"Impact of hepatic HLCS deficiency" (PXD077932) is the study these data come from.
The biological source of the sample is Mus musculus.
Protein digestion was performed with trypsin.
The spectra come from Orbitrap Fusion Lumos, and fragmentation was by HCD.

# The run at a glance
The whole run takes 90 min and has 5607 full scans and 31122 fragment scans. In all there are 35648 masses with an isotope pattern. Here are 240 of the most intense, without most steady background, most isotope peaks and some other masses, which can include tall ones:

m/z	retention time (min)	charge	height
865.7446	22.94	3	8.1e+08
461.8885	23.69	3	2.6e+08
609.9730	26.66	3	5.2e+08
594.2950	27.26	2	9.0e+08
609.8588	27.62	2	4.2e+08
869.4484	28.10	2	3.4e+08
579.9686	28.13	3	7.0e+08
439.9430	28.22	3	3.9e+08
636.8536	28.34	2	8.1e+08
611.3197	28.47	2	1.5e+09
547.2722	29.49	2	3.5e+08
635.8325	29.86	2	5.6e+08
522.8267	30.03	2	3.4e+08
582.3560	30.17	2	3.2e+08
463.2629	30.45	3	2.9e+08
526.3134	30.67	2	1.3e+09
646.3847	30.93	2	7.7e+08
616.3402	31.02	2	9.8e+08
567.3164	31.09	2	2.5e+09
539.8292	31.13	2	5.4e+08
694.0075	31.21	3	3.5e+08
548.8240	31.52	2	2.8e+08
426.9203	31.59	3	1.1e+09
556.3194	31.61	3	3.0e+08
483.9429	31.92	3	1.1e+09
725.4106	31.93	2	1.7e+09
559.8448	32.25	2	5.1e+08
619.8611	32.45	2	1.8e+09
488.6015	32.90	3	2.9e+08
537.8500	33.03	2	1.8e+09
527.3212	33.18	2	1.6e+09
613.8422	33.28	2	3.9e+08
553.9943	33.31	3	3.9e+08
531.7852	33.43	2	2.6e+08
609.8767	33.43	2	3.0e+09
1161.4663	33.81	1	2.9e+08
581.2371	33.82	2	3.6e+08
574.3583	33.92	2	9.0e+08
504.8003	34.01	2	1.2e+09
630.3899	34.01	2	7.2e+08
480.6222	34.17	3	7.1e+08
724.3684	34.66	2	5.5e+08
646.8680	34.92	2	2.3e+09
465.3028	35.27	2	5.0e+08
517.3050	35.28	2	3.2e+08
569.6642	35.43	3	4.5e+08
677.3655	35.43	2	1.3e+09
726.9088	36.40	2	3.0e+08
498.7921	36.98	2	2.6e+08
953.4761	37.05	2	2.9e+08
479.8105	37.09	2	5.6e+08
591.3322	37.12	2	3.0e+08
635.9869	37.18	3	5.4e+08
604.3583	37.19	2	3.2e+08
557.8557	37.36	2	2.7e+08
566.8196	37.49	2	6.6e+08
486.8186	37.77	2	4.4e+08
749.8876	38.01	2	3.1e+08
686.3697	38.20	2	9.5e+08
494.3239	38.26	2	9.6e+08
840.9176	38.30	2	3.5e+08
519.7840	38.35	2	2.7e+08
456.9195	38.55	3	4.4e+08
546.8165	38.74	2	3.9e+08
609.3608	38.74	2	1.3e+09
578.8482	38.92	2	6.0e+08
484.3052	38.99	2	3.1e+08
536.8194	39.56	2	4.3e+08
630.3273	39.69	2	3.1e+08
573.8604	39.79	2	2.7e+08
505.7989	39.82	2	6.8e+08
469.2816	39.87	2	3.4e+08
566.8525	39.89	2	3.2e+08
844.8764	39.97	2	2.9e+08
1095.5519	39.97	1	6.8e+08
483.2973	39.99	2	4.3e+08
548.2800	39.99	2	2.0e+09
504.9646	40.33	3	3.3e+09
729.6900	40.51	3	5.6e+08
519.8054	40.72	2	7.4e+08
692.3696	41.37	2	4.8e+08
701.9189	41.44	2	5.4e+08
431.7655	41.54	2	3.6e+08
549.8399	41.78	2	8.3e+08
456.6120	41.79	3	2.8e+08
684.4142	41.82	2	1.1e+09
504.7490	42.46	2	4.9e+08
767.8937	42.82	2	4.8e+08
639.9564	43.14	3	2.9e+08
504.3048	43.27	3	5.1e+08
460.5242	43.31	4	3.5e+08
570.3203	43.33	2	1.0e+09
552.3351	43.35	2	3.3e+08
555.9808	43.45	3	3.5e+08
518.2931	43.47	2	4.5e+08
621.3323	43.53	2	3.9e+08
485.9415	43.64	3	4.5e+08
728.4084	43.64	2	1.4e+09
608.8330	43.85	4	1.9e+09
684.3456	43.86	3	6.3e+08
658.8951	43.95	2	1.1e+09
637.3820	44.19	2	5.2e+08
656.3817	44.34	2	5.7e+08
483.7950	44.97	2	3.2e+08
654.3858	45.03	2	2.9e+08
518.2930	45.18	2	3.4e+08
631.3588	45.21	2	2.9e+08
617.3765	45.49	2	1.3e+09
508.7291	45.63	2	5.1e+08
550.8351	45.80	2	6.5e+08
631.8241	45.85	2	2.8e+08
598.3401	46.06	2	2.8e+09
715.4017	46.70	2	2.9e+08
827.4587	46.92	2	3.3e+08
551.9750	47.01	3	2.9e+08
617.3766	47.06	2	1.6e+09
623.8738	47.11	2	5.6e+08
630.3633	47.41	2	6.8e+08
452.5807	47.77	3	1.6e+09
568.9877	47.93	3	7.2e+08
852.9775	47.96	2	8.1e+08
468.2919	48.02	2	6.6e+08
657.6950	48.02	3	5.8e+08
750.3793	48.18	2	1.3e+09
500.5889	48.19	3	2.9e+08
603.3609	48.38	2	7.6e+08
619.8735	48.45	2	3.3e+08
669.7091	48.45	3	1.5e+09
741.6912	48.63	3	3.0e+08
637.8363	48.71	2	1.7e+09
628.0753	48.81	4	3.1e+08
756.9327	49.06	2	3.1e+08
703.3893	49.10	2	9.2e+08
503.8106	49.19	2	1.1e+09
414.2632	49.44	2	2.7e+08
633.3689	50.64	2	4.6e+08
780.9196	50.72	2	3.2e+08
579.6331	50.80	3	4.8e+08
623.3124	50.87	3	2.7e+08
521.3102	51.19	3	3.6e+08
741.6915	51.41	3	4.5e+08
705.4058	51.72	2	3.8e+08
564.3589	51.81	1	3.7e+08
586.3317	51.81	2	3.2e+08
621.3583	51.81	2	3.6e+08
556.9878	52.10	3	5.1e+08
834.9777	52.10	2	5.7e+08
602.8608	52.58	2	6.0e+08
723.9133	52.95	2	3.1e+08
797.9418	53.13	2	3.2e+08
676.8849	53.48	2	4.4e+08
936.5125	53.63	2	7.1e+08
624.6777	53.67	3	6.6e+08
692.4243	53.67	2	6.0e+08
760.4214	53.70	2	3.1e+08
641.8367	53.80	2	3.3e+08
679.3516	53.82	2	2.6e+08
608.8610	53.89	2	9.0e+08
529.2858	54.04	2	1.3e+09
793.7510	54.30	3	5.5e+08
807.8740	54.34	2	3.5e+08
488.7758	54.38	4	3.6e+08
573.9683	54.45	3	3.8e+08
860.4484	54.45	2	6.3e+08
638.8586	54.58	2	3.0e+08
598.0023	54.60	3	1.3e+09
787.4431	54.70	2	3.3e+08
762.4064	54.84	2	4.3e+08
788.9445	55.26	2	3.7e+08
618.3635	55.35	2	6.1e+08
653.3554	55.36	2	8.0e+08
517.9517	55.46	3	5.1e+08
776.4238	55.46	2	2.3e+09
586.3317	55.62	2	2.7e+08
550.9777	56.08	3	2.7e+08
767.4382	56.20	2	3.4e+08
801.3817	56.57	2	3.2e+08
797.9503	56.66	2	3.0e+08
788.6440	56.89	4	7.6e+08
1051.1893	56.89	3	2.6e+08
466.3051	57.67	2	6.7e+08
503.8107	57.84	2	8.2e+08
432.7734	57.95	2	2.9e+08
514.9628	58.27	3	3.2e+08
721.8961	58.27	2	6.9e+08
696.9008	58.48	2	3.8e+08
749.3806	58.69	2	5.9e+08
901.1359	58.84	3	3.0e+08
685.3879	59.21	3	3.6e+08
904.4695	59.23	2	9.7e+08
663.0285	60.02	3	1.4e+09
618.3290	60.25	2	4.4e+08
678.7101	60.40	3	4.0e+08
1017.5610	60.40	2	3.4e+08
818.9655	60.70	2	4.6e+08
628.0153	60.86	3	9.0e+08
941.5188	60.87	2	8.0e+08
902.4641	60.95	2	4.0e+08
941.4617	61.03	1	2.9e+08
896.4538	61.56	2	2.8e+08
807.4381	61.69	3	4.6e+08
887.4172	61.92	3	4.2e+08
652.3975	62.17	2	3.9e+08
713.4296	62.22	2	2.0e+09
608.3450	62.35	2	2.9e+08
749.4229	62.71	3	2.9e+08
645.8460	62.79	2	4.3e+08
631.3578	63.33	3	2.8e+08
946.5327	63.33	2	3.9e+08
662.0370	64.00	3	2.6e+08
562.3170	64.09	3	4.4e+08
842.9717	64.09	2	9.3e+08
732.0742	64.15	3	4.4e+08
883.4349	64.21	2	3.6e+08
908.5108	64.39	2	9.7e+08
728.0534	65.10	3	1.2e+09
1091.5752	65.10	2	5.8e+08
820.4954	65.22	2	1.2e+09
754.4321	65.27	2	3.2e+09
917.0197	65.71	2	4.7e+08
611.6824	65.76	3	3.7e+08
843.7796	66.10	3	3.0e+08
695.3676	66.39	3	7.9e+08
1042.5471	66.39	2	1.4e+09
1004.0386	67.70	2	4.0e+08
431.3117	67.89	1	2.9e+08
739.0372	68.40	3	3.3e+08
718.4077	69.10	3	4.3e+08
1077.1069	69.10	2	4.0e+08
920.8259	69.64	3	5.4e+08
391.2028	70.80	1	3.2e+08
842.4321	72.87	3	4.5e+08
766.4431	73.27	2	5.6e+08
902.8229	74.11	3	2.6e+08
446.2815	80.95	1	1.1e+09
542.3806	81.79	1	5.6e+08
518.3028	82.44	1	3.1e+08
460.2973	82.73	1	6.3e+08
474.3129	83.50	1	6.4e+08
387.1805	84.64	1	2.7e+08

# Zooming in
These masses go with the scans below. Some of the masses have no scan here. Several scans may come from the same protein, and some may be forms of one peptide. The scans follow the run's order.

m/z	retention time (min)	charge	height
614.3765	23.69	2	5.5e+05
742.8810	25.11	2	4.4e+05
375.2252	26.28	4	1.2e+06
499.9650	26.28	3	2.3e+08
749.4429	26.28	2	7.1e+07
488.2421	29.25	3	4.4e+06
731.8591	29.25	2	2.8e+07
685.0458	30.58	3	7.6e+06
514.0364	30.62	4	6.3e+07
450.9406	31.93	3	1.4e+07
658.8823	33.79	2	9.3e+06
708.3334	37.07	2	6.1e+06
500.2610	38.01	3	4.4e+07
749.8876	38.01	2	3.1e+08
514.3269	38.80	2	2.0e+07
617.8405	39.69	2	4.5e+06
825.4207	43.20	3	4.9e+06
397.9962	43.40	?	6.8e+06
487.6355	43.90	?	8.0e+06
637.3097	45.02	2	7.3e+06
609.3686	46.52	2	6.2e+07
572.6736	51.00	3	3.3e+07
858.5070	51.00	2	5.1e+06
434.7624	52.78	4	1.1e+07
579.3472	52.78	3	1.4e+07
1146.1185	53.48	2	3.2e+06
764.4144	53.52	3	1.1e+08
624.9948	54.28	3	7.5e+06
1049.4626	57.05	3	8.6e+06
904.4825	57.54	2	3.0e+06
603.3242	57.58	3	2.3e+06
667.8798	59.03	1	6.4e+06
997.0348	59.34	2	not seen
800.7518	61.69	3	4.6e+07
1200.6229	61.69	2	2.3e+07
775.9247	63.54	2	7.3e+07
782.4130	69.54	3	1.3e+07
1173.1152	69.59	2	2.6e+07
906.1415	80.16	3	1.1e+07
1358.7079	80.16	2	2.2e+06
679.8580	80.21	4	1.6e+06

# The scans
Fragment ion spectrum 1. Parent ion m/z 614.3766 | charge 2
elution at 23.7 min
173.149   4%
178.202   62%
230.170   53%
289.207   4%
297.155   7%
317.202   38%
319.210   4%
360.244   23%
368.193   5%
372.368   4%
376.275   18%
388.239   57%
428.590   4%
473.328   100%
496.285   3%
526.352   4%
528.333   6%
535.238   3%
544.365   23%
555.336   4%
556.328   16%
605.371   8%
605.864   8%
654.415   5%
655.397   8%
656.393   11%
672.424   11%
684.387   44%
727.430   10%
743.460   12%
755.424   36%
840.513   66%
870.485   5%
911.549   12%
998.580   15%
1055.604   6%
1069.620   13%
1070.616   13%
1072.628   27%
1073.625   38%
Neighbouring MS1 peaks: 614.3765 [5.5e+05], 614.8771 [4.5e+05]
Labelled peaks:
376.275,y1
473.328,y2
544.365,y3
672.424,y4
743.460,y5
840.513,y6
911.549,y7
317.202,b1
388.239,b2
556.328,b4
684.387,b5
755.424,b6
526.352,y3-H2O
654.415,y4-H2O
655.397,y4-NH3
289.207,a1
360.244,a2
528.333,a4
656.393,a5
727.430,a6
605.371,precursor-H2O^2+
605.864,precursor-NH3^2+
297.155,internal-PAQ
368.193,internal-APAQ
230.170,intact tag
Assignment: (+229.16)-SAPAQAPK(+229.16) [very strong, 99%]

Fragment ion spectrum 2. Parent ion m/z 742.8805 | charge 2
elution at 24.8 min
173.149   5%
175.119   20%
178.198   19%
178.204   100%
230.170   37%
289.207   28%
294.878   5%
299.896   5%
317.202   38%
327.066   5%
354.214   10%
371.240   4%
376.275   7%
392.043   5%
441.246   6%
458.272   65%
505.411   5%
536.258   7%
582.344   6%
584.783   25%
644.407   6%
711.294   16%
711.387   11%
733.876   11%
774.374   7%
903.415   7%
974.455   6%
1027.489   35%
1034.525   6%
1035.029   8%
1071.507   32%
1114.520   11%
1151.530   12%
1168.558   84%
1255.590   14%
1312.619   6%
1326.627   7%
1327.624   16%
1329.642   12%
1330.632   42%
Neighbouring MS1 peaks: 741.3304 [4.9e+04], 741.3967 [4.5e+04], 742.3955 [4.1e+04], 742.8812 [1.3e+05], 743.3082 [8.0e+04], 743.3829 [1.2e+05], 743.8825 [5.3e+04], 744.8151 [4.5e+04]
Labelled peaks:
175.119,y1
371.240,y3
458.272,y4
774.374,y7
903.415,y8
974.455,y9
1071.507,y10
536.258,y10^2+
1168.558,y11
584.783,y11^2+
317.202,b1
582.344,b4
711.387,b5
1027.489,b8
1114.520,b9
354.214,y3-NH3
441.246,y4-NH3
1151.530,y11-NH3
289.207,a1
733.876,precursor-H2O^2+
230.170,intact tag
Assignment: (+229.16)-SPPAENSDSPVR [very strong, 99%]

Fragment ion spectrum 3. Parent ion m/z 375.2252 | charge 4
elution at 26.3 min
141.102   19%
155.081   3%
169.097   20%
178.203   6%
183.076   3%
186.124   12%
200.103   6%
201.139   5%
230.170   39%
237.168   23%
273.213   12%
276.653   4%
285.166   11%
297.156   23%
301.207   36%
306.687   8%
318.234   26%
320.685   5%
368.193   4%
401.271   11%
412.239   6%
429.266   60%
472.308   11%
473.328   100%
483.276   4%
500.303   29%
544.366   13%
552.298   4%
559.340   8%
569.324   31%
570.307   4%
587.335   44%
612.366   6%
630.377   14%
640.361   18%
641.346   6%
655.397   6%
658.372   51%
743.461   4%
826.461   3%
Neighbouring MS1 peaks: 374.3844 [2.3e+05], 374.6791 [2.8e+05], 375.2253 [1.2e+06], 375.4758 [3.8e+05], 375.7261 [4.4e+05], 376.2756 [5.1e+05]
Against scan 1, this peptide measures about 270.13 Da heavier. Recurring here: that scan's y2, y3 and y5. Moved by the same mass: scan 1's b1 to 587.335 (b4 here), b2 to 658.372 (b5 here), b4 to 826.461 (b7 here).
Labelled peaks:
473.328,y2
237.168,y2^2+
544.366,y3
743.461,y5
301.207,b1
429.266,b2
500.303,b3
587.335,b4
658.372,b5
826.461,b7
655.397,y4-NH3
412.239,b2-NH3
483.276,b3-NH3
569.324,b4-H2O
570.307,b4-NH3
640.361,b5-H2O
641.346,b5-NH3
273.213,a1
401.271,a2
472.308,a3
559.340,a4
630.377,a5
141.102,internal-AP-CO
169.097,internal-AP
200.103,internal-QA
297.156,internal-PAQ
368.193,internal-APAQ
230.170,intact tag
Assignment: (+229.16)-AQASAPAQAPK(+229.16) [very strong, 99%]

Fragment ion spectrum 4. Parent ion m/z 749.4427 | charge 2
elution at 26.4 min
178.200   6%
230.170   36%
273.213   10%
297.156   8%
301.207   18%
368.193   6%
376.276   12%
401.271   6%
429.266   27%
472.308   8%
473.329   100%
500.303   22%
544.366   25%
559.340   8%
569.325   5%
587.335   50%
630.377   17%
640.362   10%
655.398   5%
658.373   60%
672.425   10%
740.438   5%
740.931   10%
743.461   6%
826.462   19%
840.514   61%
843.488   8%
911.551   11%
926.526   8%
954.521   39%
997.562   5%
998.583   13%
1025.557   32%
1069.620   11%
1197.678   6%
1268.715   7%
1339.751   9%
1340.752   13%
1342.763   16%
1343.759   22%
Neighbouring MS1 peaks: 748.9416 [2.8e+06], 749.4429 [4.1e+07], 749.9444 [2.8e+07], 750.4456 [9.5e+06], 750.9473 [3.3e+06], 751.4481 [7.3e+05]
The same neutral mass as scan 3, at another charge and at about the same time. Shared peaks include scan 3's b2, b3, b4, b5, b7, y2, y3 and y5.
Labelled peaks:
376.276,y1
473.329,y2
544.366,y3
672.425,y4
743.461,y5
840.514,y6
911.551,y7
998.583,y8
1069.620,y9
1197.678,y10
301.207,b1
429.266,b2
500.303,b3
587.335,b4
658.373,b5
826.462,b7
954.521,b8
1025.557,b9
655.398,y4-NH3
569.325,b4-H2O
640.362,b5-H2O
273.213,a1
401.271,a2
472.308,a3
559.340,a4
630.377,a5
926.526,a8
997.562,a9
740.438,precursor-H2O^2+
740.931,precursor-NH3^2+
297.156,internal-PAQ
368.193,internal-APAQ
230.170,intact tag
Assignment: (+229.16)-AQASAPAQAPK(+229.16) [very strong, 99%]

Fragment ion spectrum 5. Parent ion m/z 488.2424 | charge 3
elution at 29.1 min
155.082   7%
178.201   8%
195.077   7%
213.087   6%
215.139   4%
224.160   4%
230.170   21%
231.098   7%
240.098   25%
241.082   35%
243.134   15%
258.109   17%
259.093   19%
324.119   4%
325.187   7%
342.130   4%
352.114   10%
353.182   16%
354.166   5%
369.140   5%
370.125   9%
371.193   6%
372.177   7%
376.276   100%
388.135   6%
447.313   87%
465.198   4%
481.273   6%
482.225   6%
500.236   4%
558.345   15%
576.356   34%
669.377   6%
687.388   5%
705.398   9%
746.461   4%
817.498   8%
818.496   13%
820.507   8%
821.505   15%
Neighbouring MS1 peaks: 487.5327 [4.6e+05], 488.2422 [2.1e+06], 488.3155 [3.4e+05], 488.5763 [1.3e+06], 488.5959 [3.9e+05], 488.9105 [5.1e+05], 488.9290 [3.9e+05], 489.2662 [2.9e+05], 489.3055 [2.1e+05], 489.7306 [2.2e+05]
Labelled peaks:
376.276,y1
447.313,y2
224.160,y2^2+
576.356,y3
705.398,y4
258.109,b2
371.193,b3
500.236,b4
558.345,y3-H2O
687.388,y4-H2O
240.098,b2-H2O
241.082,b2-NH3
353.182,b3-H2O
354.166,b3-NH3
482.225,b4-H2O
215.139,internal-LE-CO
231.098,internal-EE-CO
243.134,internal-LE
259.093,internal-EE
370.125,internal-EEE-H2O
372.177,internal-LEE
388.135,internal-EEE
230.170,intact tag
Assignment: EQLEEEEEAK(+229.16) [very strong, 99%]

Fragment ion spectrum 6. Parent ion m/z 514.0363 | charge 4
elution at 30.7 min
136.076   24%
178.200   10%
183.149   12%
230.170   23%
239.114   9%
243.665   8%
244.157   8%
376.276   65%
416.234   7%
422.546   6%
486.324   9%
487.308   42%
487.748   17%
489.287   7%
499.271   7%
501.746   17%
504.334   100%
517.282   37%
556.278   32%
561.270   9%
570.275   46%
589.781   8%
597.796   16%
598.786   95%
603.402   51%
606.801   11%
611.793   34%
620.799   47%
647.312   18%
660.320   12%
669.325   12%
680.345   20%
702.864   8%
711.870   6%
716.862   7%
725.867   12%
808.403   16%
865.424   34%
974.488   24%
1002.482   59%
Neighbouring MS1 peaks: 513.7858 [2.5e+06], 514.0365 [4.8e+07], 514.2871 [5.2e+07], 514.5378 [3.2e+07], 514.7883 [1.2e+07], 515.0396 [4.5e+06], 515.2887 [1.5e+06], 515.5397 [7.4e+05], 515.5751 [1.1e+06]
Labelled peaks:
376.276,y1
504.334,y2
603.402,y3
416.234,b2
517.282,b3
680.345,b4
808.403,b5
865.424,b6
1002.482,b7
501.746,b7^2+
570.275,b8^2+
620.799,b9^2+
669.325,b10^2+
725.867,b11^2+
486.324,y2-H2O
487.308,y2-NH3
244.157,y2-NH3^2+
499.271,b3-H2O
561.270,b8-H2O^2+
611.793,b9-H2O^2+
660.320,b10-H2O^2+
716.862,b11-H2O^2+
489.287,a3
974.488,a7
239.114,internal-HT
136.076,imm. Y
230.170,intact tag
Assignment: (+229.16)-EGTYQGHHTPIVQK(+229.16) [very strong, 99%]

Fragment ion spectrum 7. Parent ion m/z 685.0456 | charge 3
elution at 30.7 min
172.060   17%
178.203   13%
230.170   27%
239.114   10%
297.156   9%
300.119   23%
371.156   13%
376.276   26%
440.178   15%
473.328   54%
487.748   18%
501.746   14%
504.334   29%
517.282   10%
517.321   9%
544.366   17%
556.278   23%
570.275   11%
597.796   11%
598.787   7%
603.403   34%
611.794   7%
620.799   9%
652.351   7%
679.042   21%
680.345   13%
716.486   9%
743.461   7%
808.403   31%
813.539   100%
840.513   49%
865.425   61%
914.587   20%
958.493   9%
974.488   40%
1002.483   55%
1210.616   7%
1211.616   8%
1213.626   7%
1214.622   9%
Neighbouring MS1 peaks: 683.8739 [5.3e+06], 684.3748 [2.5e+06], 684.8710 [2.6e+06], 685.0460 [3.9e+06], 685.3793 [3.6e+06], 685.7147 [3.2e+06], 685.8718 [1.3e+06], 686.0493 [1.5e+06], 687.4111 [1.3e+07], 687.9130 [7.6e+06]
The same neutral mass as scan 6, at another charge and at about the same time. Shared peaks include that scan's b6, b7, b7^2+, b8^2+, b9^2+, y1, y2 and y3.
Labelled peaks:
376.276,y1
504.334,y2
603.403,y3
716.486,y4
813.539,y5
914.587,y6
517.282,b3
680.345,b4
808.403,b5
865.425,b6
1002.483,b7
501.746,b7^2+
570.275,b8^2+
620.799,b9^2+
517.321,y7-H2O^2+
611.794,b9-H2O^2+
652.351,a4
974.488,a7
679.042,precursor-H2O^3+
239.114,internal-HT
230.170,intact tag
Assignment: (+229.16)-EGTYQGHHTPIVQK(+229.16) [very strong, 99%]

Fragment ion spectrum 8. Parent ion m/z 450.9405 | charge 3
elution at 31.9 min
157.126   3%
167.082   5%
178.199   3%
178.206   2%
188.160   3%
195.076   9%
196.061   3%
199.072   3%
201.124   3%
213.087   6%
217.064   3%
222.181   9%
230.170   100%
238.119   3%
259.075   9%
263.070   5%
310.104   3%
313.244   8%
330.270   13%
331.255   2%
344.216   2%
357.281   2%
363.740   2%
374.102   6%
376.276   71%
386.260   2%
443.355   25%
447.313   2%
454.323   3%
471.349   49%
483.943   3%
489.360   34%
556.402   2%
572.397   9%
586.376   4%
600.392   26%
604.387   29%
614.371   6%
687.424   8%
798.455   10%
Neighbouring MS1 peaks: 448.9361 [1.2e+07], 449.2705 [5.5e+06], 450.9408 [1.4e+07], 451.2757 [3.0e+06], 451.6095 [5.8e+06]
Labelled peaks:
376.276,y1
489.360,y2
604.387,y3
471.349,b2
600.392,b3
586.376,y3-H2O
687.424,y4-CH4SO
454.323,b2-NH3
798.455,b5-CH4SO
330.270,a1
443.355,a2
572.397,a3
263.070,internal-M(+15.99)D
230.170,intact tag
Assignment: K(+229.16)LEM(+15.99)DLK(+229.16) [moderate, 80%]; or another sequence or form [very weak, 20%]

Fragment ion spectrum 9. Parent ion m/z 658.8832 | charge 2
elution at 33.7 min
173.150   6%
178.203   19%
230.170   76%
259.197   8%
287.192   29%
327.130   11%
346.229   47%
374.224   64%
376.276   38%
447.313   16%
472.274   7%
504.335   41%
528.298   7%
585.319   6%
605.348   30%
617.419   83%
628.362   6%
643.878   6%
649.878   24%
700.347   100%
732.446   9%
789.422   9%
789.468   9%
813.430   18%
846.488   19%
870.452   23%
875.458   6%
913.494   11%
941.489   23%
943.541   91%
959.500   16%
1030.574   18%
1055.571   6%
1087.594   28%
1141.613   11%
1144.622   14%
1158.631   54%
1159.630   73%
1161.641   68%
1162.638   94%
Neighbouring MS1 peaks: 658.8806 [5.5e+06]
Labelled peaks:
376.276,y1
447.313,y2
504.335,y3
617.419,y4
732.446,y5
789.468,y6
846.488,y7
943.541,y8
472.274,y8^2+
1030.574,y9
287.192,b1
374.224,b2
528.298,b4
585.319,b5
700.347,b6
813.430,b7
870.452,b8
941.489,b9
259.197,a1
346.229,a2
913.494,a9
649.878,precursor-H2O^2+
327.130,internal-PGGD
230.170,intact tag
Assignment: (+229.16)-GSPGGDLGAK(+229.16) [very strong, 99%]

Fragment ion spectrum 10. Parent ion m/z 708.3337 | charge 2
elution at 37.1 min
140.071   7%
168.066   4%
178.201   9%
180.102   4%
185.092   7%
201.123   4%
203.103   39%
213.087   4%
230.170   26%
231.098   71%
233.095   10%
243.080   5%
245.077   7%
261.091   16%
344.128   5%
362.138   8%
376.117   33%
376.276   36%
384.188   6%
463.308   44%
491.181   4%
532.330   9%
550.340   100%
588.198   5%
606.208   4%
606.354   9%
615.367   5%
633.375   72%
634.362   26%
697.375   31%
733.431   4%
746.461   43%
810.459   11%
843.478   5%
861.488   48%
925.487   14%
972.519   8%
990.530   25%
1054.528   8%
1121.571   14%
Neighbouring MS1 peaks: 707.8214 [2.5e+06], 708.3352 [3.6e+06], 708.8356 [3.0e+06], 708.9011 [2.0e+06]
Labelled peaks:
376.276,y1
463.308,y2
550.340,y3
697.375,y4
810.459,y5
925.487,y6
1054.528,y7
231.098,b2
362.138,b3
491.181,b4
606.208,b5
532.330,y3-H2O
633.375,y4-CH4SO
746.461,y5-CH4SO
861.488,y6-CH4SO
990.530,y7-CH4SO
1121.571,y8-CH4SO
213.087,b2-H2O
344.128,b3-H2O
588.198,b5-H2O
203.103,a2
233.095,internal-EM-CO
243.080,internal-EM-H2O
245.077,internal-ED
261.091,internal-EM
376.117,internal-MED
230.170,intact tag
Assignment: TEMEDLM(+15.99)SSK(+229.16) [very strong, 99%]

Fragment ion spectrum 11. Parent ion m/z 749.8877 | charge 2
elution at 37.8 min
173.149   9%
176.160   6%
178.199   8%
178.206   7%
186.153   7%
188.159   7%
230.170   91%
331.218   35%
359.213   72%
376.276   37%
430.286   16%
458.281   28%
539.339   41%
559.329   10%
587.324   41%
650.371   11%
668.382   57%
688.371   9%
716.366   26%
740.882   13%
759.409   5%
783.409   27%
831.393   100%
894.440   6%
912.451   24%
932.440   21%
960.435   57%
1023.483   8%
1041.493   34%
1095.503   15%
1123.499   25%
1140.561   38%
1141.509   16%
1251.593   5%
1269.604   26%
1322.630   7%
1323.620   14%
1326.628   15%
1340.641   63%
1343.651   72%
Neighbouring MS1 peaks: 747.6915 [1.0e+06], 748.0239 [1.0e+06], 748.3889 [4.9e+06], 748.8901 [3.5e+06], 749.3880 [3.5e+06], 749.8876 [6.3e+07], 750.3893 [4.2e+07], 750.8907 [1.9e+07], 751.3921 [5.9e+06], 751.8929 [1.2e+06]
Labelled peaks:
376.276,y1
539.339,y2
668.382,y3
783.409,y4
912.451,y5
1041.493,y6
1140.561,y7
359.213,b1
458.281,b2
587.324,b3
716.366,b4
831.393,b5
960.435,b6
1123.499,b7
650.371,y3-H2O
894.440,y5-H2O
1023.483,y6-H2O
331.218,a1
430.286,a2
559.329,a3
688.371,a4
932.440,a6
1095.503,a7
740.882,precursor-H2O^2+
230.170,intact tag
Assignment: (+229.16)-EVEEDEYK(+229.16) [very strong, 99%]

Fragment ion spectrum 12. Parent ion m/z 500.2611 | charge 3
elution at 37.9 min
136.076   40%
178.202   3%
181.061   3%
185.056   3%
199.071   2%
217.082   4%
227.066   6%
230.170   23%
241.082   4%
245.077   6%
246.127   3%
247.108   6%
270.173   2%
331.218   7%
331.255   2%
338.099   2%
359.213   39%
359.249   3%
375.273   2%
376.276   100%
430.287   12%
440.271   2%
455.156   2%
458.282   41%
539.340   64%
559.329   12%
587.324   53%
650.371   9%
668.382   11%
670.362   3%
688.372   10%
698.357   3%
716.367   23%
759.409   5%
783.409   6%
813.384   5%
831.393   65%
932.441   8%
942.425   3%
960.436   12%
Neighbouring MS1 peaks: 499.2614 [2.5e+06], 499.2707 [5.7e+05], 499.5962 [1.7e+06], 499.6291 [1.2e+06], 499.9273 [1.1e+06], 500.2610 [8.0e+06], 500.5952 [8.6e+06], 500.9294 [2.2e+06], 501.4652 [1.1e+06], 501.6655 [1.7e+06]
The same neutral mass as scan 11, in a different charge state and at about the same time. Shared peaks include that scan's b3, b4, b5, b6, y1, y2, y3 and y4.
Labelled peaks:
376.276,y1
539.340,y2
270.173,y2^2+
668.382,y3
783.409,y4
359.213,b1
458.282,b2
587.324,b3
716.367,b4
831.393,b5
960.436,b6
359.249,y1-NH3
650.371,y3-H2O
440.271,b2-H2O
698.357,b4-H2O
813.384,b5-H2O
942.425,b6-H2O
331.218,a1
430.287,a2
559.329,a3
688.372,a4
932.441,a6
217.082,internal-ED-CO
227.066,internal-ED-H2O
245.077,internal-ED
136.076,imm. Y
230.170,intact tag
Assignment: (+229.16)-EVEEDEYK(+229.16) [very strong, 99%]

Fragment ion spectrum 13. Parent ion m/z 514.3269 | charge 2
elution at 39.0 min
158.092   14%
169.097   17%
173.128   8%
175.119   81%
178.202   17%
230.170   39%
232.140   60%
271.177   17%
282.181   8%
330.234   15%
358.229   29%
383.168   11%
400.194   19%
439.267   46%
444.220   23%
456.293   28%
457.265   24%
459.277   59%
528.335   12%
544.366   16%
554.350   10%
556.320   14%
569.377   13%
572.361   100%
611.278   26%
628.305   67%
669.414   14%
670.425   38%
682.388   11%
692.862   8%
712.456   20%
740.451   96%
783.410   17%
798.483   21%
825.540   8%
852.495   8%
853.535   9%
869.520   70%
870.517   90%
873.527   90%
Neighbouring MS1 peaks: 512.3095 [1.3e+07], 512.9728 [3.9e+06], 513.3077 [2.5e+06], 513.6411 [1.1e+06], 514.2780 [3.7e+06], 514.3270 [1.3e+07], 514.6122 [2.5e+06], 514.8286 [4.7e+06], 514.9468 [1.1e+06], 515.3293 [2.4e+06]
Labelled peaks:
175.119,y1
456.293,y4
569.377,y5
670.425,y6
358.229,b1
459.277,b2
572.361,b3
669.414,b4
740.451,b5
853.535,b6
158.092,y1-NH3
271.177,y2-NH3
439.267,y4-NH3
554.350,b3-H2O
330.234,a1
544.366,a3
712.456,a5
825.540,a6
169.097,internal-PA
282.181,internal-LPA
230.170,intact tag
Assignment: (+229.16)-QTLPAIR [very strong, 99%]

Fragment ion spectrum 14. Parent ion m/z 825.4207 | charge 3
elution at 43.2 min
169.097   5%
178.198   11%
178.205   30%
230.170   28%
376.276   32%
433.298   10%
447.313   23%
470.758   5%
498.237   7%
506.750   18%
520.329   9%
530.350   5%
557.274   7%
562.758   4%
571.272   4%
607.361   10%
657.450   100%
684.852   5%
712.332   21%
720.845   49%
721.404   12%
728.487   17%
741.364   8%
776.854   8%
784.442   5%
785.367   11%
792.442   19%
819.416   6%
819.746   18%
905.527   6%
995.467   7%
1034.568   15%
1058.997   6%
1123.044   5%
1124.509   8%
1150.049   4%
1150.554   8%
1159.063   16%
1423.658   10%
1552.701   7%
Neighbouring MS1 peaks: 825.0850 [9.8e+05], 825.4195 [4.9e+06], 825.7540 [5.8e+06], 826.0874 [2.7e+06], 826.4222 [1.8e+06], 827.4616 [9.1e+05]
Labelled peaks:
376.276,y1
433.298,y2
520.329,y3
607.361,y4
721.404,y5
792.442,y6
905.527,y7
1034.568,y8
741.364,b6
506.750,b8^2+
571.272,b9^2+
720.845,b12^2+
785.367,b13^2+
995.467,b8-NH3
498.237,b8-NH3^2+
1124.509,b9-NH3
562.758,b9-NH3^2+
1423.658,b12-NH3
712.332,b12-NH3^2+
1552.701,b13-NH3
776.854,b13-NH3^2+
819.416,precursor-H2O^3+
819.746,precursor-NH3^3+
230.170,intact tag
Assignment: RQAQQERDELADEIANSSGK(+229.16) [very strong, 99%]

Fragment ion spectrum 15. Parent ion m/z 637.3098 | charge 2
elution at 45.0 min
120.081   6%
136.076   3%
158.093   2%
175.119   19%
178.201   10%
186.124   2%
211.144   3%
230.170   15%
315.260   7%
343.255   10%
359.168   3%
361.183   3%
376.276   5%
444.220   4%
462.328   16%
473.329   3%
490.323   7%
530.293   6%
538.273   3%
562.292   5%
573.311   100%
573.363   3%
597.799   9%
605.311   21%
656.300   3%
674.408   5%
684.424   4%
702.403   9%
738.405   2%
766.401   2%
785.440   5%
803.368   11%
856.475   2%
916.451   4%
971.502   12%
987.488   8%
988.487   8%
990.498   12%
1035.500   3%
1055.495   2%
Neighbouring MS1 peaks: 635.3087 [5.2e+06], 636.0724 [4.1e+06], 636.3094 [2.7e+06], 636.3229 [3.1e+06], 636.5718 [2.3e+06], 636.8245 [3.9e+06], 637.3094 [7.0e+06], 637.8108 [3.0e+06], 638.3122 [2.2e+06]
Labelled peaks:
175.119,y1
361.183,y3
343.255,b1
490.323,b2
766.401,b4
158.093,y1-NH3
444.220,y4-CH4SO
573.363,b3-CH4SO
702.403,b4-CH4SO
1035.500,b7-CH4SO
315.260,a1
462.328,a2
738.405,a4
605.311,precursor-CH4SO^2+
120.081,imm. F
230.170,intact tag
Assignment: (+229.16)-LFM(+15.99)EM(+15.99)ADR [very strong, 99%]

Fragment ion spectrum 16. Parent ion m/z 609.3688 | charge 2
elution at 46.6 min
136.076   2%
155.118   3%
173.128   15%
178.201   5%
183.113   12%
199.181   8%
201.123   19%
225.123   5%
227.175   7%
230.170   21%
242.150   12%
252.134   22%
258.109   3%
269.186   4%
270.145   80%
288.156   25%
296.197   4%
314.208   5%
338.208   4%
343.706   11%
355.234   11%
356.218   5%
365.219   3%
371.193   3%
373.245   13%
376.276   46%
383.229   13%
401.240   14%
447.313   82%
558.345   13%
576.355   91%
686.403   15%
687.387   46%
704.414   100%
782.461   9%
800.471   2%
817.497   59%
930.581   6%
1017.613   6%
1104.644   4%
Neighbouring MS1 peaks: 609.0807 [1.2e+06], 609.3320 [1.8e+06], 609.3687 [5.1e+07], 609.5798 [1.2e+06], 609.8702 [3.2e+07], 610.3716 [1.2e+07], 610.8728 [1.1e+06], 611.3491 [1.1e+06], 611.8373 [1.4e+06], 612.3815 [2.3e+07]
Labelled peaks:
376.276,y1
447.313,y2
576.355,y3
704.414,y4
817.497,y5
930.581,y6
1017.613,y7
1104.644,y8
201.123,b2
288.156,b3
401.240,b4
558.345,y3-H2O
686.403,y4-H2O
687.387,y4-NH3
343.706,y4-H2O^2+
800.471,y5-NH3
183.113,b2-H2O
270.145,b3-H2O
383.229,b4-H2O
173.128,a2
373.245,a4
199.181,internal-LL-CO
227.175,internal-LL
242.150,internal-LQ
258.109,internal-QE
296.197,internal-SLL-H2O
314.208,internal-SLL
355.234,internal-LLQ
371.193,internal-LQE
230.170,intact tag
Assignment: ISSLLQEAK(+229.16) [very strong, 99%]

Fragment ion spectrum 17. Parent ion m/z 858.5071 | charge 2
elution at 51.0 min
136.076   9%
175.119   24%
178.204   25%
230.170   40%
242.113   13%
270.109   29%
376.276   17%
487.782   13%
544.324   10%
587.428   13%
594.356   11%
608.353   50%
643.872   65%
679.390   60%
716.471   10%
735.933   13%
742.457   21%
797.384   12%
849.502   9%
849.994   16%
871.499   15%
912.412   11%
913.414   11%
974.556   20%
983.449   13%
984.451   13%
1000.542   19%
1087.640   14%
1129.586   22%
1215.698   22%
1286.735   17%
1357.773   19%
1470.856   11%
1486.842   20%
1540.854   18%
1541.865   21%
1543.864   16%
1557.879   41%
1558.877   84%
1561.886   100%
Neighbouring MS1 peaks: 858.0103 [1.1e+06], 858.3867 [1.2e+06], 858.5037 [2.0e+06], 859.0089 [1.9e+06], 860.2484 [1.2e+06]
Labelled peaks:
175.119,y1
742.457,y7
871.499,y8
1000.542,y9
1129.586,y10
587.428,b1
716.471,b2
974.556,b4
1087.640,b5
544.324,b5^2+
1215.698,b6
608.353,b6^2+
1286.735,b7
643.872,b7^2+
1357.773,b8
679.390,b8^2+
1470.856,b9
735.933,b9^2+
849.502,precursor-H2O^2+
849.994,precursor-NH3^2+
230.170,intact tag
Assignment: (+229.16)-K(+229.16)EEELQAALAR [very strong, 99%]

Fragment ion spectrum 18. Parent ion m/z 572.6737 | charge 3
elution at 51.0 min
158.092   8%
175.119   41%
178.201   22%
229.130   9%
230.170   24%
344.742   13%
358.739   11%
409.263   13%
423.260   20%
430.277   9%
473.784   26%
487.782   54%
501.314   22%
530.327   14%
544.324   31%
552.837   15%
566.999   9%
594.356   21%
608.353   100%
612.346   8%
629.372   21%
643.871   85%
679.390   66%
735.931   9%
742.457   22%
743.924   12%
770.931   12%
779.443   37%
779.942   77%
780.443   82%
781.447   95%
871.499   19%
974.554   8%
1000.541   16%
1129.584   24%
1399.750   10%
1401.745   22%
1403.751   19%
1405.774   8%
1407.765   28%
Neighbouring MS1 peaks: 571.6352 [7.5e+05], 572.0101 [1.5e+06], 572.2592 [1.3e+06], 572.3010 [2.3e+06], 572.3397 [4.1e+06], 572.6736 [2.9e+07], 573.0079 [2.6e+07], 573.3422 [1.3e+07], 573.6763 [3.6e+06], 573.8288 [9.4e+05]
The same neutral mass as scan 17, at another charge and at about the same time. Recurring here: scan 17's b7^2+, b8^2+, b9^2+, y1, y7, y8, y9 and y10.
Labelled peaks:
175.119,y1
430.277,y4
501.314,y5
629.372,y6
742.457,y7
871.499,y8
1000.541,y9
1129.584,y10
358.739,b2^2+
423.260,b3^2+
974.554,b4
487.782,b4^2+
544.324,b5^2+
608.353,b6^2+
643.871,b7^2+
679.390,b8^2+
735.931,b9^2+
158.092,y1-NH3
229.130,y2-NH3
612.346,y6-NH3
566.999,precursor-NH3^3+
230.170,intact tag
Assignment: (+229.16)-K(+229.16)EEELQAALAR [very strong, 99%]

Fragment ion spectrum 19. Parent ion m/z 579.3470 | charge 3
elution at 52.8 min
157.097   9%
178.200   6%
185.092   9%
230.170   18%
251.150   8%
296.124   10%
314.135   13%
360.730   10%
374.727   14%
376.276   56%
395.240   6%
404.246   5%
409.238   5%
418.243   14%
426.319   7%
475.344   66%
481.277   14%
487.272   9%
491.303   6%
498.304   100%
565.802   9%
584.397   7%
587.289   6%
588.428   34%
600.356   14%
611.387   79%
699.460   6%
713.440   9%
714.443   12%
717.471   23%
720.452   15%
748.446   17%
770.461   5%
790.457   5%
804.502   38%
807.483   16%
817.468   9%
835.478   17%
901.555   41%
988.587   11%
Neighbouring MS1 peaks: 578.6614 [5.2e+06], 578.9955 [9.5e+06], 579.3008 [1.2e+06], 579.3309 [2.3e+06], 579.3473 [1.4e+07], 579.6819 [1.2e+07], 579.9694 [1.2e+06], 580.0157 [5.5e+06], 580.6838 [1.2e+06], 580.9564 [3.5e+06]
Labelled peaks:
376.276,y1
475.344,y2
588.428,y3
717.471,y4
804.502,y5
901.555,y6
988.587,y7
498.304,b4
611.387,b5
748.446,b6
374.727,b6^2+
835.478,b7
418.243,b7^2+
699.460,y4-H2O
481.277,b4-NH3
817.468,b7-H2O
409.238,b7-H2O^2+
565.802,b10-H2O^2+
720.452,a6
807.483,a7
157.097,internal-SP-CO
185.092,internal-SP
251.150,internal-LH
296.124,internal-PSE-H2O
314.135,internal-PSE
230.170,intact tag
Assignment: RLIDLHSPSEIVK(+229.16) [very strong, 99%]

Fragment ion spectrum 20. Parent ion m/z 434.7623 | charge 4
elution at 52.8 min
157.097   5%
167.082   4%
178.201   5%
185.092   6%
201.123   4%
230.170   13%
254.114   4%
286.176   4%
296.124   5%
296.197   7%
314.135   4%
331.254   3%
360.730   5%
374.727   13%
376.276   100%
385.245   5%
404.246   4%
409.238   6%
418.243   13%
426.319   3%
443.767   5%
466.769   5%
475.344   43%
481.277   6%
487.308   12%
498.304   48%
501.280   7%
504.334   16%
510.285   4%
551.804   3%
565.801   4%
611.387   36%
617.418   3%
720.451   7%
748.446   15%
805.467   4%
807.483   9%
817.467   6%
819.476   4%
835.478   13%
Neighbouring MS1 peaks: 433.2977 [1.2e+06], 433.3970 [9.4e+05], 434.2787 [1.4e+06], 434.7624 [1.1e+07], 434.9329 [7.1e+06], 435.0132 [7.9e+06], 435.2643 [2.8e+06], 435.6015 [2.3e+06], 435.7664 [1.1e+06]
The same neutral mass as scan 19, in a different charge state and at about the same time. The peaks in common include scan 19's b4, b5, b6, b6^2+, b7, b7^2+, y1 and y2.
Labelled peaks:
376.276,y1
475.344,y2
498.304,b4
611.387,b5
748.446,b6
374.727,b6^2+
835.478,b7
418.243,b7^2+
466.769,b8^2+
510.285,b9^2+
481.277,b4-NH3
817.467,b7-H2O
409.238,b7-H2O^2+
501.280,b9-H2O^2+
565.801,b10-H2O^2+
720.451,a6
807.483,a7
157.097,internal-SP-CO
167.082,internal-SP-H2O
185.092,internal-SP
296.124,internal-PSE-H2O
314.135,internal-PSE
230.170,intact tag
Assignment: RLIDLHSPSEIVK(+229.16) [very strong, 99%]

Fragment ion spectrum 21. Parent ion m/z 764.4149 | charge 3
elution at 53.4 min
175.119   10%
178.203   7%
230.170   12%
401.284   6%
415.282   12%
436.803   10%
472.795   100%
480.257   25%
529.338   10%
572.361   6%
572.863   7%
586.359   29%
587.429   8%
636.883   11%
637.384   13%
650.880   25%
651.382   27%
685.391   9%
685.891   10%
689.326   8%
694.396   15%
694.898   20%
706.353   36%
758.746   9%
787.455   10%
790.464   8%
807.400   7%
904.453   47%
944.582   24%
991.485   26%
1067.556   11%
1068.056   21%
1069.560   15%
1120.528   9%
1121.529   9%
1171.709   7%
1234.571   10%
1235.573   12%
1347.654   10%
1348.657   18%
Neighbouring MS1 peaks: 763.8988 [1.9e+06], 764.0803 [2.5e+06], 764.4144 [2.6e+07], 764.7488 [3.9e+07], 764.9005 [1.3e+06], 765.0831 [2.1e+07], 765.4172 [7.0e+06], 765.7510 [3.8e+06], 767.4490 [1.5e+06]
Labelled peaks:
175.119,y1
480.257,y4
706.353,y6
807.400,y7
904.453,y8
991.485,y9
1120.528,y10
1234.571,y11
1347.654,y12
587.429,b1
415.282,b3^2+
944.582,b4
472.795,b4^2+
529.338,b5^2+
1171.709,b6
586.359,b6^2+
650.880,b7^2+
694.396,b8^2+
689.326,y6-NH3
685.391,b8-H2O^2+
758.746,precursor-NH3^3+
230.170,intact tag
651.382,b7^2+ isotope
685.891,b8-H2O^2+ isotope
694.898,b8^2+ isotope
1121.529,y10 isotope
1235.573,y11 isotope
Assignment: (+229.16)-K(+229.16)LEDINESPTPEGFTR [very strong, 99%]

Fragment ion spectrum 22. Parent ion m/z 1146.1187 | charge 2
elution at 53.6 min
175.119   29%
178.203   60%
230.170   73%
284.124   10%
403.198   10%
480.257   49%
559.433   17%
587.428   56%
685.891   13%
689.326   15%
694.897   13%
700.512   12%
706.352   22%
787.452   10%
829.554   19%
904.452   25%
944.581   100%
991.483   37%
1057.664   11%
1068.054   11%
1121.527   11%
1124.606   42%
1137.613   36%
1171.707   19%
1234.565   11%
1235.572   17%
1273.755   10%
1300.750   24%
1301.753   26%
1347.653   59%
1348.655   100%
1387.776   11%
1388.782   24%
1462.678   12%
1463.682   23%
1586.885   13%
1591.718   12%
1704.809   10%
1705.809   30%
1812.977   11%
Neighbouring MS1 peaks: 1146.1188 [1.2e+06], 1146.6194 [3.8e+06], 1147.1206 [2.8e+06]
Same neutral mass as scan 21, at another charge and at about the same time. Recurring here: that scan's b6, y1, y4, y6, y8, y9, y11 and y12.
Labelled peaks:
175.119,y1
480.257,y4
706.352,y6
904.452,y8
991.483,y9
1234.565,y11
1347.653,y12
1462.678,y13
1591.718,y14
1704.809,y15
587.428,b1
700.512,b2
829.554,b3
944.581,b4
1057.664,b5
1171.707,b6
1300.750,b7
1387.776,b8
689.326,y6-NH3
559.433,a1
1137.613,precursor-NH3^2+
284.124,internal-PEG
230.170,intact tag
1301.753,b7 isotope
Assignment: (+229.16)-K(+229.16)LEDINESPTPEGFTR [very strong, 99%]

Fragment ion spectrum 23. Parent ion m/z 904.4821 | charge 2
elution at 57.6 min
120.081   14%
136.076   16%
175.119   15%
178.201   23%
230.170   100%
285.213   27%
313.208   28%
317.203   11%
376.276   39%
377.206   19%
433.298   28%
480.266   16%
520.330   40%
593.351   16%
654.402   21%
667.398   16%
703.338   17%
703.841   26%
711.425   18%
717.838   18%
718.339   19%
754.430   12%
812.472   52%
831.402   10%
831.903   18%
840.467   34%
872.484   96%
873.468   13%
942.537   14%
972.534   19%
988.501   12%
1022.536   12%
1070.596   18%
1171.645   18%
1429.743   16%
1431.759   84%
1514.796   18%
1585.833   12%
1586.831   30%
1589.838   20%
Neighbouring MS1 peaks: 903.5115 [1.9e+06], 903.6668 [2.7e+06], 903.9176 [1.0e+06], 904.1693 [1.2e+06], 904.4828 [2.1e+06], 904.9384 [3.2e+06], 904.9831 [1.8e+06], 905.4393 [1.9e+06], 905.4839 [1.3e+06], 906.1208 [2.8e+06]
Labelled peaks:
175.119,y1
942.537,y8
1070.596,y9
1171.645,y10
1431.759,y12
377.206,b1
873.468,b6-CH4SO
972.534,b7-CH4SO
872.484,precursor-CH4SO^2+
136.076,imm. Y
230.170,intact tag
Assignment: (+229.16)-M(+15.99)PYTQAVINEIQR [strong, 90%]

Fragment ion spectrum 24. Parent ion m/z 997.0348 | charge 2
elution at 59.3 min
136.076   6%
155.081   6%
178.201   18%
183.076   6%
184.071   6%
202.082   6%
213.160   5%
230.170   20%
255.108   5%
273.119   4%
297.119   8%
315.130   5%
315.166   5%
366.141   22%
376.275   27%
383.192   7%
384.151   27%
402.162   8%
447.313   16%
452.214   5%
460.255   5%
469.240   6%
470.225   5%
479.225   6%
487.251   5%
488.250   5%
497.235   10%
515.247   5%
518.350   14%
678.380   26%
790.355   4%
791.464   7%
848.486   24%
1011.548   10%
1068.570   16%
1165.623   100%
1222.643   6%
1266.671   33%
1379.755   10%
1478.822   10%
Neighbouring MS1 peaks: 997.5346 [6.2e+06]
Labelled peaks:
376.275,y1
447.313,y2
518.350,y3
678.380,y4
791.464,y5
848.486,y6
1011.548,y7
1068.570,y8
1165.623,y9
1266.671,y10
1379.755,y11
1478.822,y12
315.130,b3
402.162,b4
515.247,b5
183.076,b2-H2O
297.119,b3-H2O
384.151,b4-H2O
497.235,b5-H2O
487.251,a5
155.081,internal-PG
184.071,internal-NS-H2O
202.082,internal-NS
213.160,internal-IV
255.108,internal-ANS-H2O
273.119,internal-ANS
315.166,internal-NSI
488.250,internal-PGYGL
136.076,imm. Y
230.170,intact tag
Assignment: EANSIVITPGYGLC(+57.02)AAK(+229.16) [very strong, 99%]

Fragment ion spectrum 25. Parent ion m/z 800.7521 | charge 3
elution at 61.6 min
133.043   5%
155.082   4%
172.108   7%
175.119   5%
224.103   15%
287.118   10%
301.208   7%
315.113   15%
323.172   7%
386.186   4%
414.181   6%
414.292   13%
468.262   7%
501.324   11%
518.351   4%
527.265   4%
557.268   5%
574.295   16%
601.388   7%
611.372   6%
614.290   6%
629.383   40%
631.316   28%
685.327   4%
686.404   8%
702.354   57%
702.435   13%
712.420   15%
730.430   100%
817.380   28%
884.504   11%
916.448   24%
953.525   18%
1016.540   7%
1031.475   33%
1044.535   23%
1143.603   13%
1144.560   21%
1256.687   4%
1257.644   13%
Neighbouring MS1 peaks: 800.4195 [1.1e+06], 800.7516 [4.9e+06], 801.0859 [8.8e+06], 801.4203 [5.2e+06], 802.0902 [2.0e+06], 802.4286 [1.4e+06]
Labelled peaks:
175.119,y1
574.295,y5
631.316,y6
702.354,y7
817.380,y8
916.448,y9
1031.475,y10
1144.560,y11
1257.644,y12
301.208,b1
414.292,b2
501.324,b3
629.383,b4
730.430,b5
884.504,b7
1044.535,b8
1143.603,b9
1256.687,b10
557.268,y5-NH3
614.290,y6-NH3
685.327,y7-NH3
611.372,b4-H2O
712.420,b5-H2O
601.388,a4
702.435,a5
1016.540,a8
155.082,internal-PG
315.113,internal-PGC(+57.02)
414.181,internal-PGC(+57.02)V
527.265,internal-PGC(+57.02)VL
133.043,imm. C(cam)
Assignment: (+229.16)-AISQTPGC(+57.02)VLLDVDAGPSTNR [very strong, 99%]

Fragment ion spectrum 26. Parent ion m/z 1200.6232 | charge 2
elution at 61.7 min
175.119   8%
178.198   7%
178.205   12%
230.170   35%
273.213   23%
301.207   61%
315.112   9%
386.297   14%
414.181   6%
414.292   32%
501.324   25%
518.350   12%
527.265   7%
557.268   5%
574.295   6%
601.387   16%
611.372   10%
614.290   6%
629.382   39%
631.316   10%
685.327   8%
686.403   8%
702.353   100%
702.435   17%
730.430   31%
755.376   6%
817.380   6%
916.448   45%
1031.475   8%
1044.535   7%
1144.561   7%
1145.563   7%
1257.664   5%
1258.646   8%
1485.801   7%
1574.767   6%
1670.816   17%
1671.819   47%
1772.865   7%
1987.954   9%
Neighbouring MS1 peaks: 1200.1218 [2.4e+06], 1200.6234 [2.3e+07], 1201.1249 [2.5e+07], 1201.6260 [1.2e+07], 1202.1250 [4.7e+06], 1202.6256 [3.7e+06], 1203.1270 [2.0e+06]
The same neutral mass as scan 25, in a different charge state and at about the same time. Shared peaks include that scan's y1, y5, y6, y7, y8, y9, y10 and y11.
Labelled peaks:
175.119,y1
574.295,y5
631.316,y6
702.353,y7
817.380,y8
916.448,y9
1031.475,y10
1144.561,y11
1670.816,y16
301.207,b1
414.292,b2
501.324,b3
629.382,b4
730.430,b5
1044.535,b8
557.268,y5-NH3
614.290,y6-NH3
685.327,y7-NH3
611.372,b4-H2O
273.213,a1
386.297,a2
601.387,a4
702.435,a5
315.112,internal-PGC(+57.02)
414.181,internal-PGC(+57.02)V
527.265,internal-PGC(+57.02)VL
230.170,intact tag
1145.563,y11 isotope
Assignment: (+229.16)-AISQTPGC(+57.02)VLLDVDAGPSTNR [very strong, 99%]

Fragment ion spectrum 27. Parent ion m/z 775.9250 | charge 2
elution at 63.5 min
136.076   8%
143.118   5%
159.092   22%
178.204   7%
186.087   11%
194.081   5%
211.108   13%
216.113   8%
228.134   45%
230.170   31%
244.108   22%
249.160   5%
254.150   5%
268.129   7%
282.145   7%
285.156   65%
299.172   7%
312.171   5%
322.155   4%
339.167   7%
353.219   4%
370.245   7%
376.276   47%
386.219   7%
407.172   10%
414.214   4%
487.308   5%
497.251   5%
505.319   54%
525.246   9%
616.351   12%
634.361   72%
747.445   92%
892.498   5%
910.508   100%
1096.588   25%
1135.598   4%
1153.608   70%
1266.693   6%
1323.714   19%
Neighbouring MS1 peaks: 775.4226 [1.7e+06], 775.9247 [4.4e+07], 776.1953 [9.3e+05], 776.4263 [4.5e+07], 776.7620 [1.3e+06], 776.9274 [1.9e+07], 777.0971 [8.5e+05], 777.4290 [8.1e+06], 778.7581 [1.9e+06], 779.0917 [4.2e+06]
Labelled peaks:
376.276,y1
505.319,y2
634.361,y3
747.445,y4
910.508,y5
1096.588,y6
1153.608,y7
1266.693,y8
1323.714,y9
228.134,b2
285.156,b3
487.308,y2-H2O
616.351,y3-H2O
892.498,y5-H2O
1135.598,y7-H2O
211.108,b2-NH3
268.129,b3-NH3
186.087,internal-QG
216.113,internal-GW-CO
244.108,internal-GW
299.172,internal-QGI
407.172,internal-GWY
414.214,internal-GIGW
136.076,imm. Y
159.092,imm. W
230.170,intact tag
Assignment: VQGIGWYLEEK(+229.16) [very strong, 99%]

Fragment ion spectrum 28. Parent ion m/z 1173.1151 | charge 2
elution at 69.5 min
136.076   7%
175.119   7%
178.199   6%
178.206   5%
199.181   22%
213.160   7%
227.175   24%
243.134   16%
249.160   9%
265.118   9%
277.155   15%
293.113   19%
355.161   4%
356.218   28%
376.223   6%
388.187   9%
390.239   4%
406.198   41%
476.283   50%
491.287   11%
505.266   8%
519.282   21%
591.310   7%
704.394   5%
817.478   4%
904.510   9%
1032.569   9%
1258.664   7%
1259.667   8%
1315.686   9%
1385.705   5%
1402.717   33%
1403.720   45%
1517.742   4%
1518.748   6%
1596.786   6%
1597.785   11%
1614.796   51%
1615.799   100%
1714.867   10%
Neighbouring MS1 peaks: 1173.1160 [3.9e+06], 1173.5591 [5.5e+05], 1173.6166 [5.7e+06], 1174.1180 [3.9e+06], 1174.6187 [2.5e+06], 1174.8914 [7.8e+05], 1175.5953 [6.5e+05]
Labelled peaks:
175.119,y1
476.283,y4
591.310,y5
704.394,y6
817.478,y7
904.510,y8
1032.569,y9
1258.664,y11
1315.686,y12
1402.717,y13
1517.742,y14
1614.796,y15
227.175,b2
356.218,b3
519.282,b4
1596.786,y15-H2O
199.181,a2
491.287,a4
213.160,internal-LV
243.134,internal-IE
249.160,internal-YL-CO
265.118,internal-EY-CO
277.155,internal-YL
293.113,internal-EY
355.161,internal-PEQ
376.223,internal-YLV
388.187,internal-IEY-H2O
406.198,internal-IEY
505.266,internal-EYLV
136.076,imm. Y
1259.667,y11 isotope
1403.720,y13 isotope
1518.748,y14 isotope
Assignment: IIEYLVPDSGPEQSLLDTSLR [very strong, 99%]

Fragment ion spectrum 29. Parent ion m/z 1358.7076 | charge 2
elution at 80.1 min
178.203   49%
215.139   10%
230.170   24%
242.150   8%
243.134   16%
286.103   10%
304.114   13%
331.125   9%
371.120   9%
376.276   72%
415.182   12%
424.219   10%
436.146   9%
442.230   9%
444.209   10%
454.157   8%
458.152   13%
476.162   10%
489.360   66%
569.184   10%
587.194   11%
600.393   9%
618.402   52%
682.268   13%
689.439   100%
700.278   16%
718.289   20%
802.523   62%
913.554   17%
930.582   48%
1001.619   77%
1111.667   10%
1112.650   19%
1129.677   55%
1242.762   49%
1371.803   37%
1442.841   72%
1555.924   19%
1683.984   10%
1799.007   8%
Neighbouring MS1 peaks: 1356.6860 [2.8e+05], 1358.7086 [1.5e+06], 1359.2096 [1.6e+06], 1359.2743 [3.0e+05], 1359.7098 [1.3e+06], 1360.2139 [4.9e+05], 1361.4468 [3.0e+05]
Labelled peaks:
376.276,y1
489.360,y2
618.402,y3
689.439,y4
802.523,y5
930.582,y6
1001.619,y7
1129.677,y8
1242.762,y9
1371.803,y10
1442.841,y11
1555.924,y12
1683.984,y13
1799.007,y14
243.134,b2
415.182,b4
718.289,b7
600.393,y3-H2O
913.554,y6-NH3
1111.667,y8-H2O
1112.650,y8-NH3
700.278,b7-H2O
215.139,a2
242.150,internal-QI
286.103,internal-DST-H2O
304.114,internal-DST
331.125,internal-SDQ
442.230,internal-QIAE
444.209,internal-LSDQ
230.170,intact tag
Assignment: LEGDSTDLSDQIAELQAQIAELK(+229.16) [very strong, 99%]

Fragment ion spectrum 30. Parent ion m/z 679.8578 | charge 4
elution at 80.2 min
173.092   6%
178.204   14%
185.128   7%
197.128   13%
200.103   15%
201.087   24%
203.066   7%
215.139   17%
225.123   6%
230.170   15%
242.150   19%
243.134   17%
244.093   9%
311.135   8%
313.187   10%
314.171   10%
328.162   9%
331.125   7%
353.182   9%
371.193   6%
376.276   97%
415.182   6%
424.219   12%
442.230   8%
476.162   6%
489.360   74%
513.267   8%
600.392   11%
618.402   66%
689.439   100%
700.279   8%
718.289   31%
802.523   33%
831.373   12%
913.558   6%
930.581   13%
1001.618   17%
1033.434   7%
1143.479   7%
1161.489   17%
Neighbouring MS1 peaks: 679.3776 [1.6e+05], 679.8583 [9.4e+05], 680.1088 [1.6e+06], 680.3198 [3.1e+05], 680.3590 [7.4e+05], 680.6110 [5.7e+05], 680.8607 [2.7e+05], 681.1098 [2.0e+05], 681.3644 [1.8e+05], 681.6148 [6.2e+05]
Same neutral mass as scan 29, at another charge and at about the same time. Shared peaks include that scan's b7, y1, y2, y3, y4, y5, y6 and y7.
Labelled peaks:
376.276,y1
489.360,y2
618.402,y3
689.439,y4
802.523,y5
930.581,y6
1001.618,y7
243.134,b2
415.182,b4
718.289,b7
831.373,b8
1033.434,b10
1161.489,b11
600.392,y3-H2O
913.558,y6-NH3
225.123,b2-H2O
700.279,b7-H2O
1143.479,b11-H2O
215.139,a2
173.092,internal-AE-CO
185.128,internal-IA
200.103,internal-QA
201.087,internal-AE
203.066,internal-DS
242.150,internal-QI
244.093,internal-DQ
313.187,internal-QIA
314.171,internal-IAE
328.162,internal-QAQ
331.125,internal-SDQ
353.182,internal-ELQ-H2O
371.193,internal-ELQ
442.230,internal-QIAE
230.170,intact tag
Assignment: LEGDSTDLSDQIAELQAQIAELK(+229.16) [very strong, 99%]

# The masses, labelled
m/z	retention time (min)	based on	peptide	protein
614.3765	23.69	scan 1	(+229.16)-SAPAQAPK(+229.16)	Rpl29
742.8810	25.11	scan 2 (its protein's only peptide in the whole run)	(+229.16)-SPPAENSDSPVR	Svil (rests on one peptide)
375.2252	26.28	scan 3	(+229.16)-AQASAPAQAPK(+229.16)	Rpl29
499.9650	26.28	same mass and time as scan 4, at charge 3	(+229.16)-AQASAPAQAPK(+229.16)	Rpl29
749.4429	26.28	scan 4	(+229.16)-AQASAPAQAPK(+229.16)	Rpl29
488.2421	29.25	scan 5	EQLEEEEEAK(+229.16)	Myh9
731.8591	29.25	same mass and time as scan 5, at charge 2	EQLEEEEEAK(+229.16)	Myh9
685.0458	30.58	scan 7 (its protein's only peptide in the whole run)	(+229.16)-EGTYQGHHTPIVQK(+229.16)	mt-Co3 (rests on one peptide)
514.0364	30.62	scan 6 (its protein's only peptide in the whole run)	(+229.16)-EGTYQGHHTPIVQK(+229.16)	mt-Co3 (rests on one peptide)
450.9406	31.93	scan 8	K(+229.16)LEM(+15.99)DLK(+229.16) (uncertain)	Myh9, if the peptide is right
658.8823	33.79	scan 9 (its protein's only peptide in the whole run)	(+229.16)-GSPGGDLGAK(+229.16)	Nmt2 (rests on one peptide)
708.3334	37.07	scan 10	TEMEDLM(+15.99)SSK(+229.16)	Myh9
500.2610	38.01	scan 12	(+229.16)-EVEEDEYK(+229.16)	Hsp90b1
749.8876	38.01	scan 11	(+229.16)-EVEEDEYK(+229.16)	Hsp90b1
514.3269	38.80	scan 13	(+229.16)-QTLPAIR	Ftcd
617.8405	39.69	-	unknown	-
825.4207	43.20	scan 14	RQAQQERDELADEIANSSGK(+229.16)	Myh9
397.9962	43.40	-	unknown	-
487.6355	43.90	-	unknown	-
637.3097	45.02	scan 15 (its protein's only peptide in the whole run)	(+229.16)-LFM(+15.99)EM(+15.99)ADR	Naga (rests on one peptide)
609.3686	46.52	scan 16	ISSLLQEAK(+229.16)	Ftcd
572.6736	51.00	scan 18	(+229.16)-K(+229.16)EEELQAALAR	Myh9 (or a close relative)
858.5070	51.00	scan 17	(+229.16)-K(+229.16)EEELQAALAR	Myh9 (or a close relative)
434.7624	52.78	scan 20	RLIDLHSPSEIVK(+229.16)	Rps20
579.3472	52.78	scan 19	RLIDLHSPSEIVK(+229.16)	Rps20
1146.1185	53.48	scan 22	(+229.16)-K(+229.16)LEDINESPTPEGFTR	Cyp2a12
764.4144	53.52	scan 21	(+229.16)-K(+229.16)LEDINESPTPEGFTR	Cyp2a12
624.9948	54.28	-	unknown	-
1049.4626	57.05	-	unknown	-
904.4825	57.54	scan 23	(+229.16)-M(+15.99)PYTQAVINEIQR	Cyp2a12
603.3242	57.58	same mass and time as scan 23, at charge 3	(+229.16)-M(+15.99)PYTQAVINEIQR	Cyp2a12
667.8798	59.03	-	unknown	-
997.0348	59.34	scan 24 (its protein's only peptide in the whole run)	EANSIVITPGYGLC(+57.02)AAK(+229.16)	Nnt (rests on one peptide)
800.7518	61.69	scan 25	(+229.16)-AISQTPGC(+57.02)VLLDVDAGPSTNR	Ftcd
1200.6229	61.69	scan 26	(+229.16)-AISQTPGC(+57.02)VLLDVDAGPSTNR	Ftcd
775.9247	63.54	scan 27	VQGIGWYLEEK(+229.16)	Ftcd
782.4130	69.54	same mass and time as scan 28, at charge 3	IIEYLVPDSGPEQSLLDTSLR	Ftcd
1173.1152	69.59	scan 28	IIEYLVPDSGPEQSLLDTSLR	Ftcd
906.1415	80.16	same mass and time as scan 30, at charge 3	LEGDSTDLSDQIAELQAQIAELK(+229.16)	Myh9
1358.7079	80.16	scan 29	LEGDSTDLSDQIAELQAQIAELK(+229.16)	Myh9
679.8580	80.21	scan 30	LEGDSTDLSDQIAELQAQIAELK(+229.16)	Myh9

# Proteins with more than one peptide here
- Scans 1, 3 and 4: 2 peptides of Large ribosomal subunit protein eL29 (Rpl29, P47915). These scans cover residues 135-145 of its 160 residues.
- Scans 5, 10, 14, 17, 18, 29 and 30: 5 peptides of Myosin-9 (Myh9, Q8VDD5). These scans cover residues 1053-1075, 1081-1091, 1343-1352, 1504-1513 and 1697-1716 of its 1960 residues. 1 of the peptides could also come from a close relative. Scan 8 may belong here too.
- Scans 13, 16, 25, 26, 27 and 28: 5 peptides of Formimidoyltransferase-cyclodeaminase (Ftcd, Q91XD4). These scans cover residues 26-46, 136-142, 219-229, 321-341 and 518-526 of its 541 residues.
- Scans 21, 22 and 23: 2 peptides of Cytochrome P450 2A12 (Cyp2a12, P56593). These scans cover residues 347-359 and 465-480 of its 492 residues.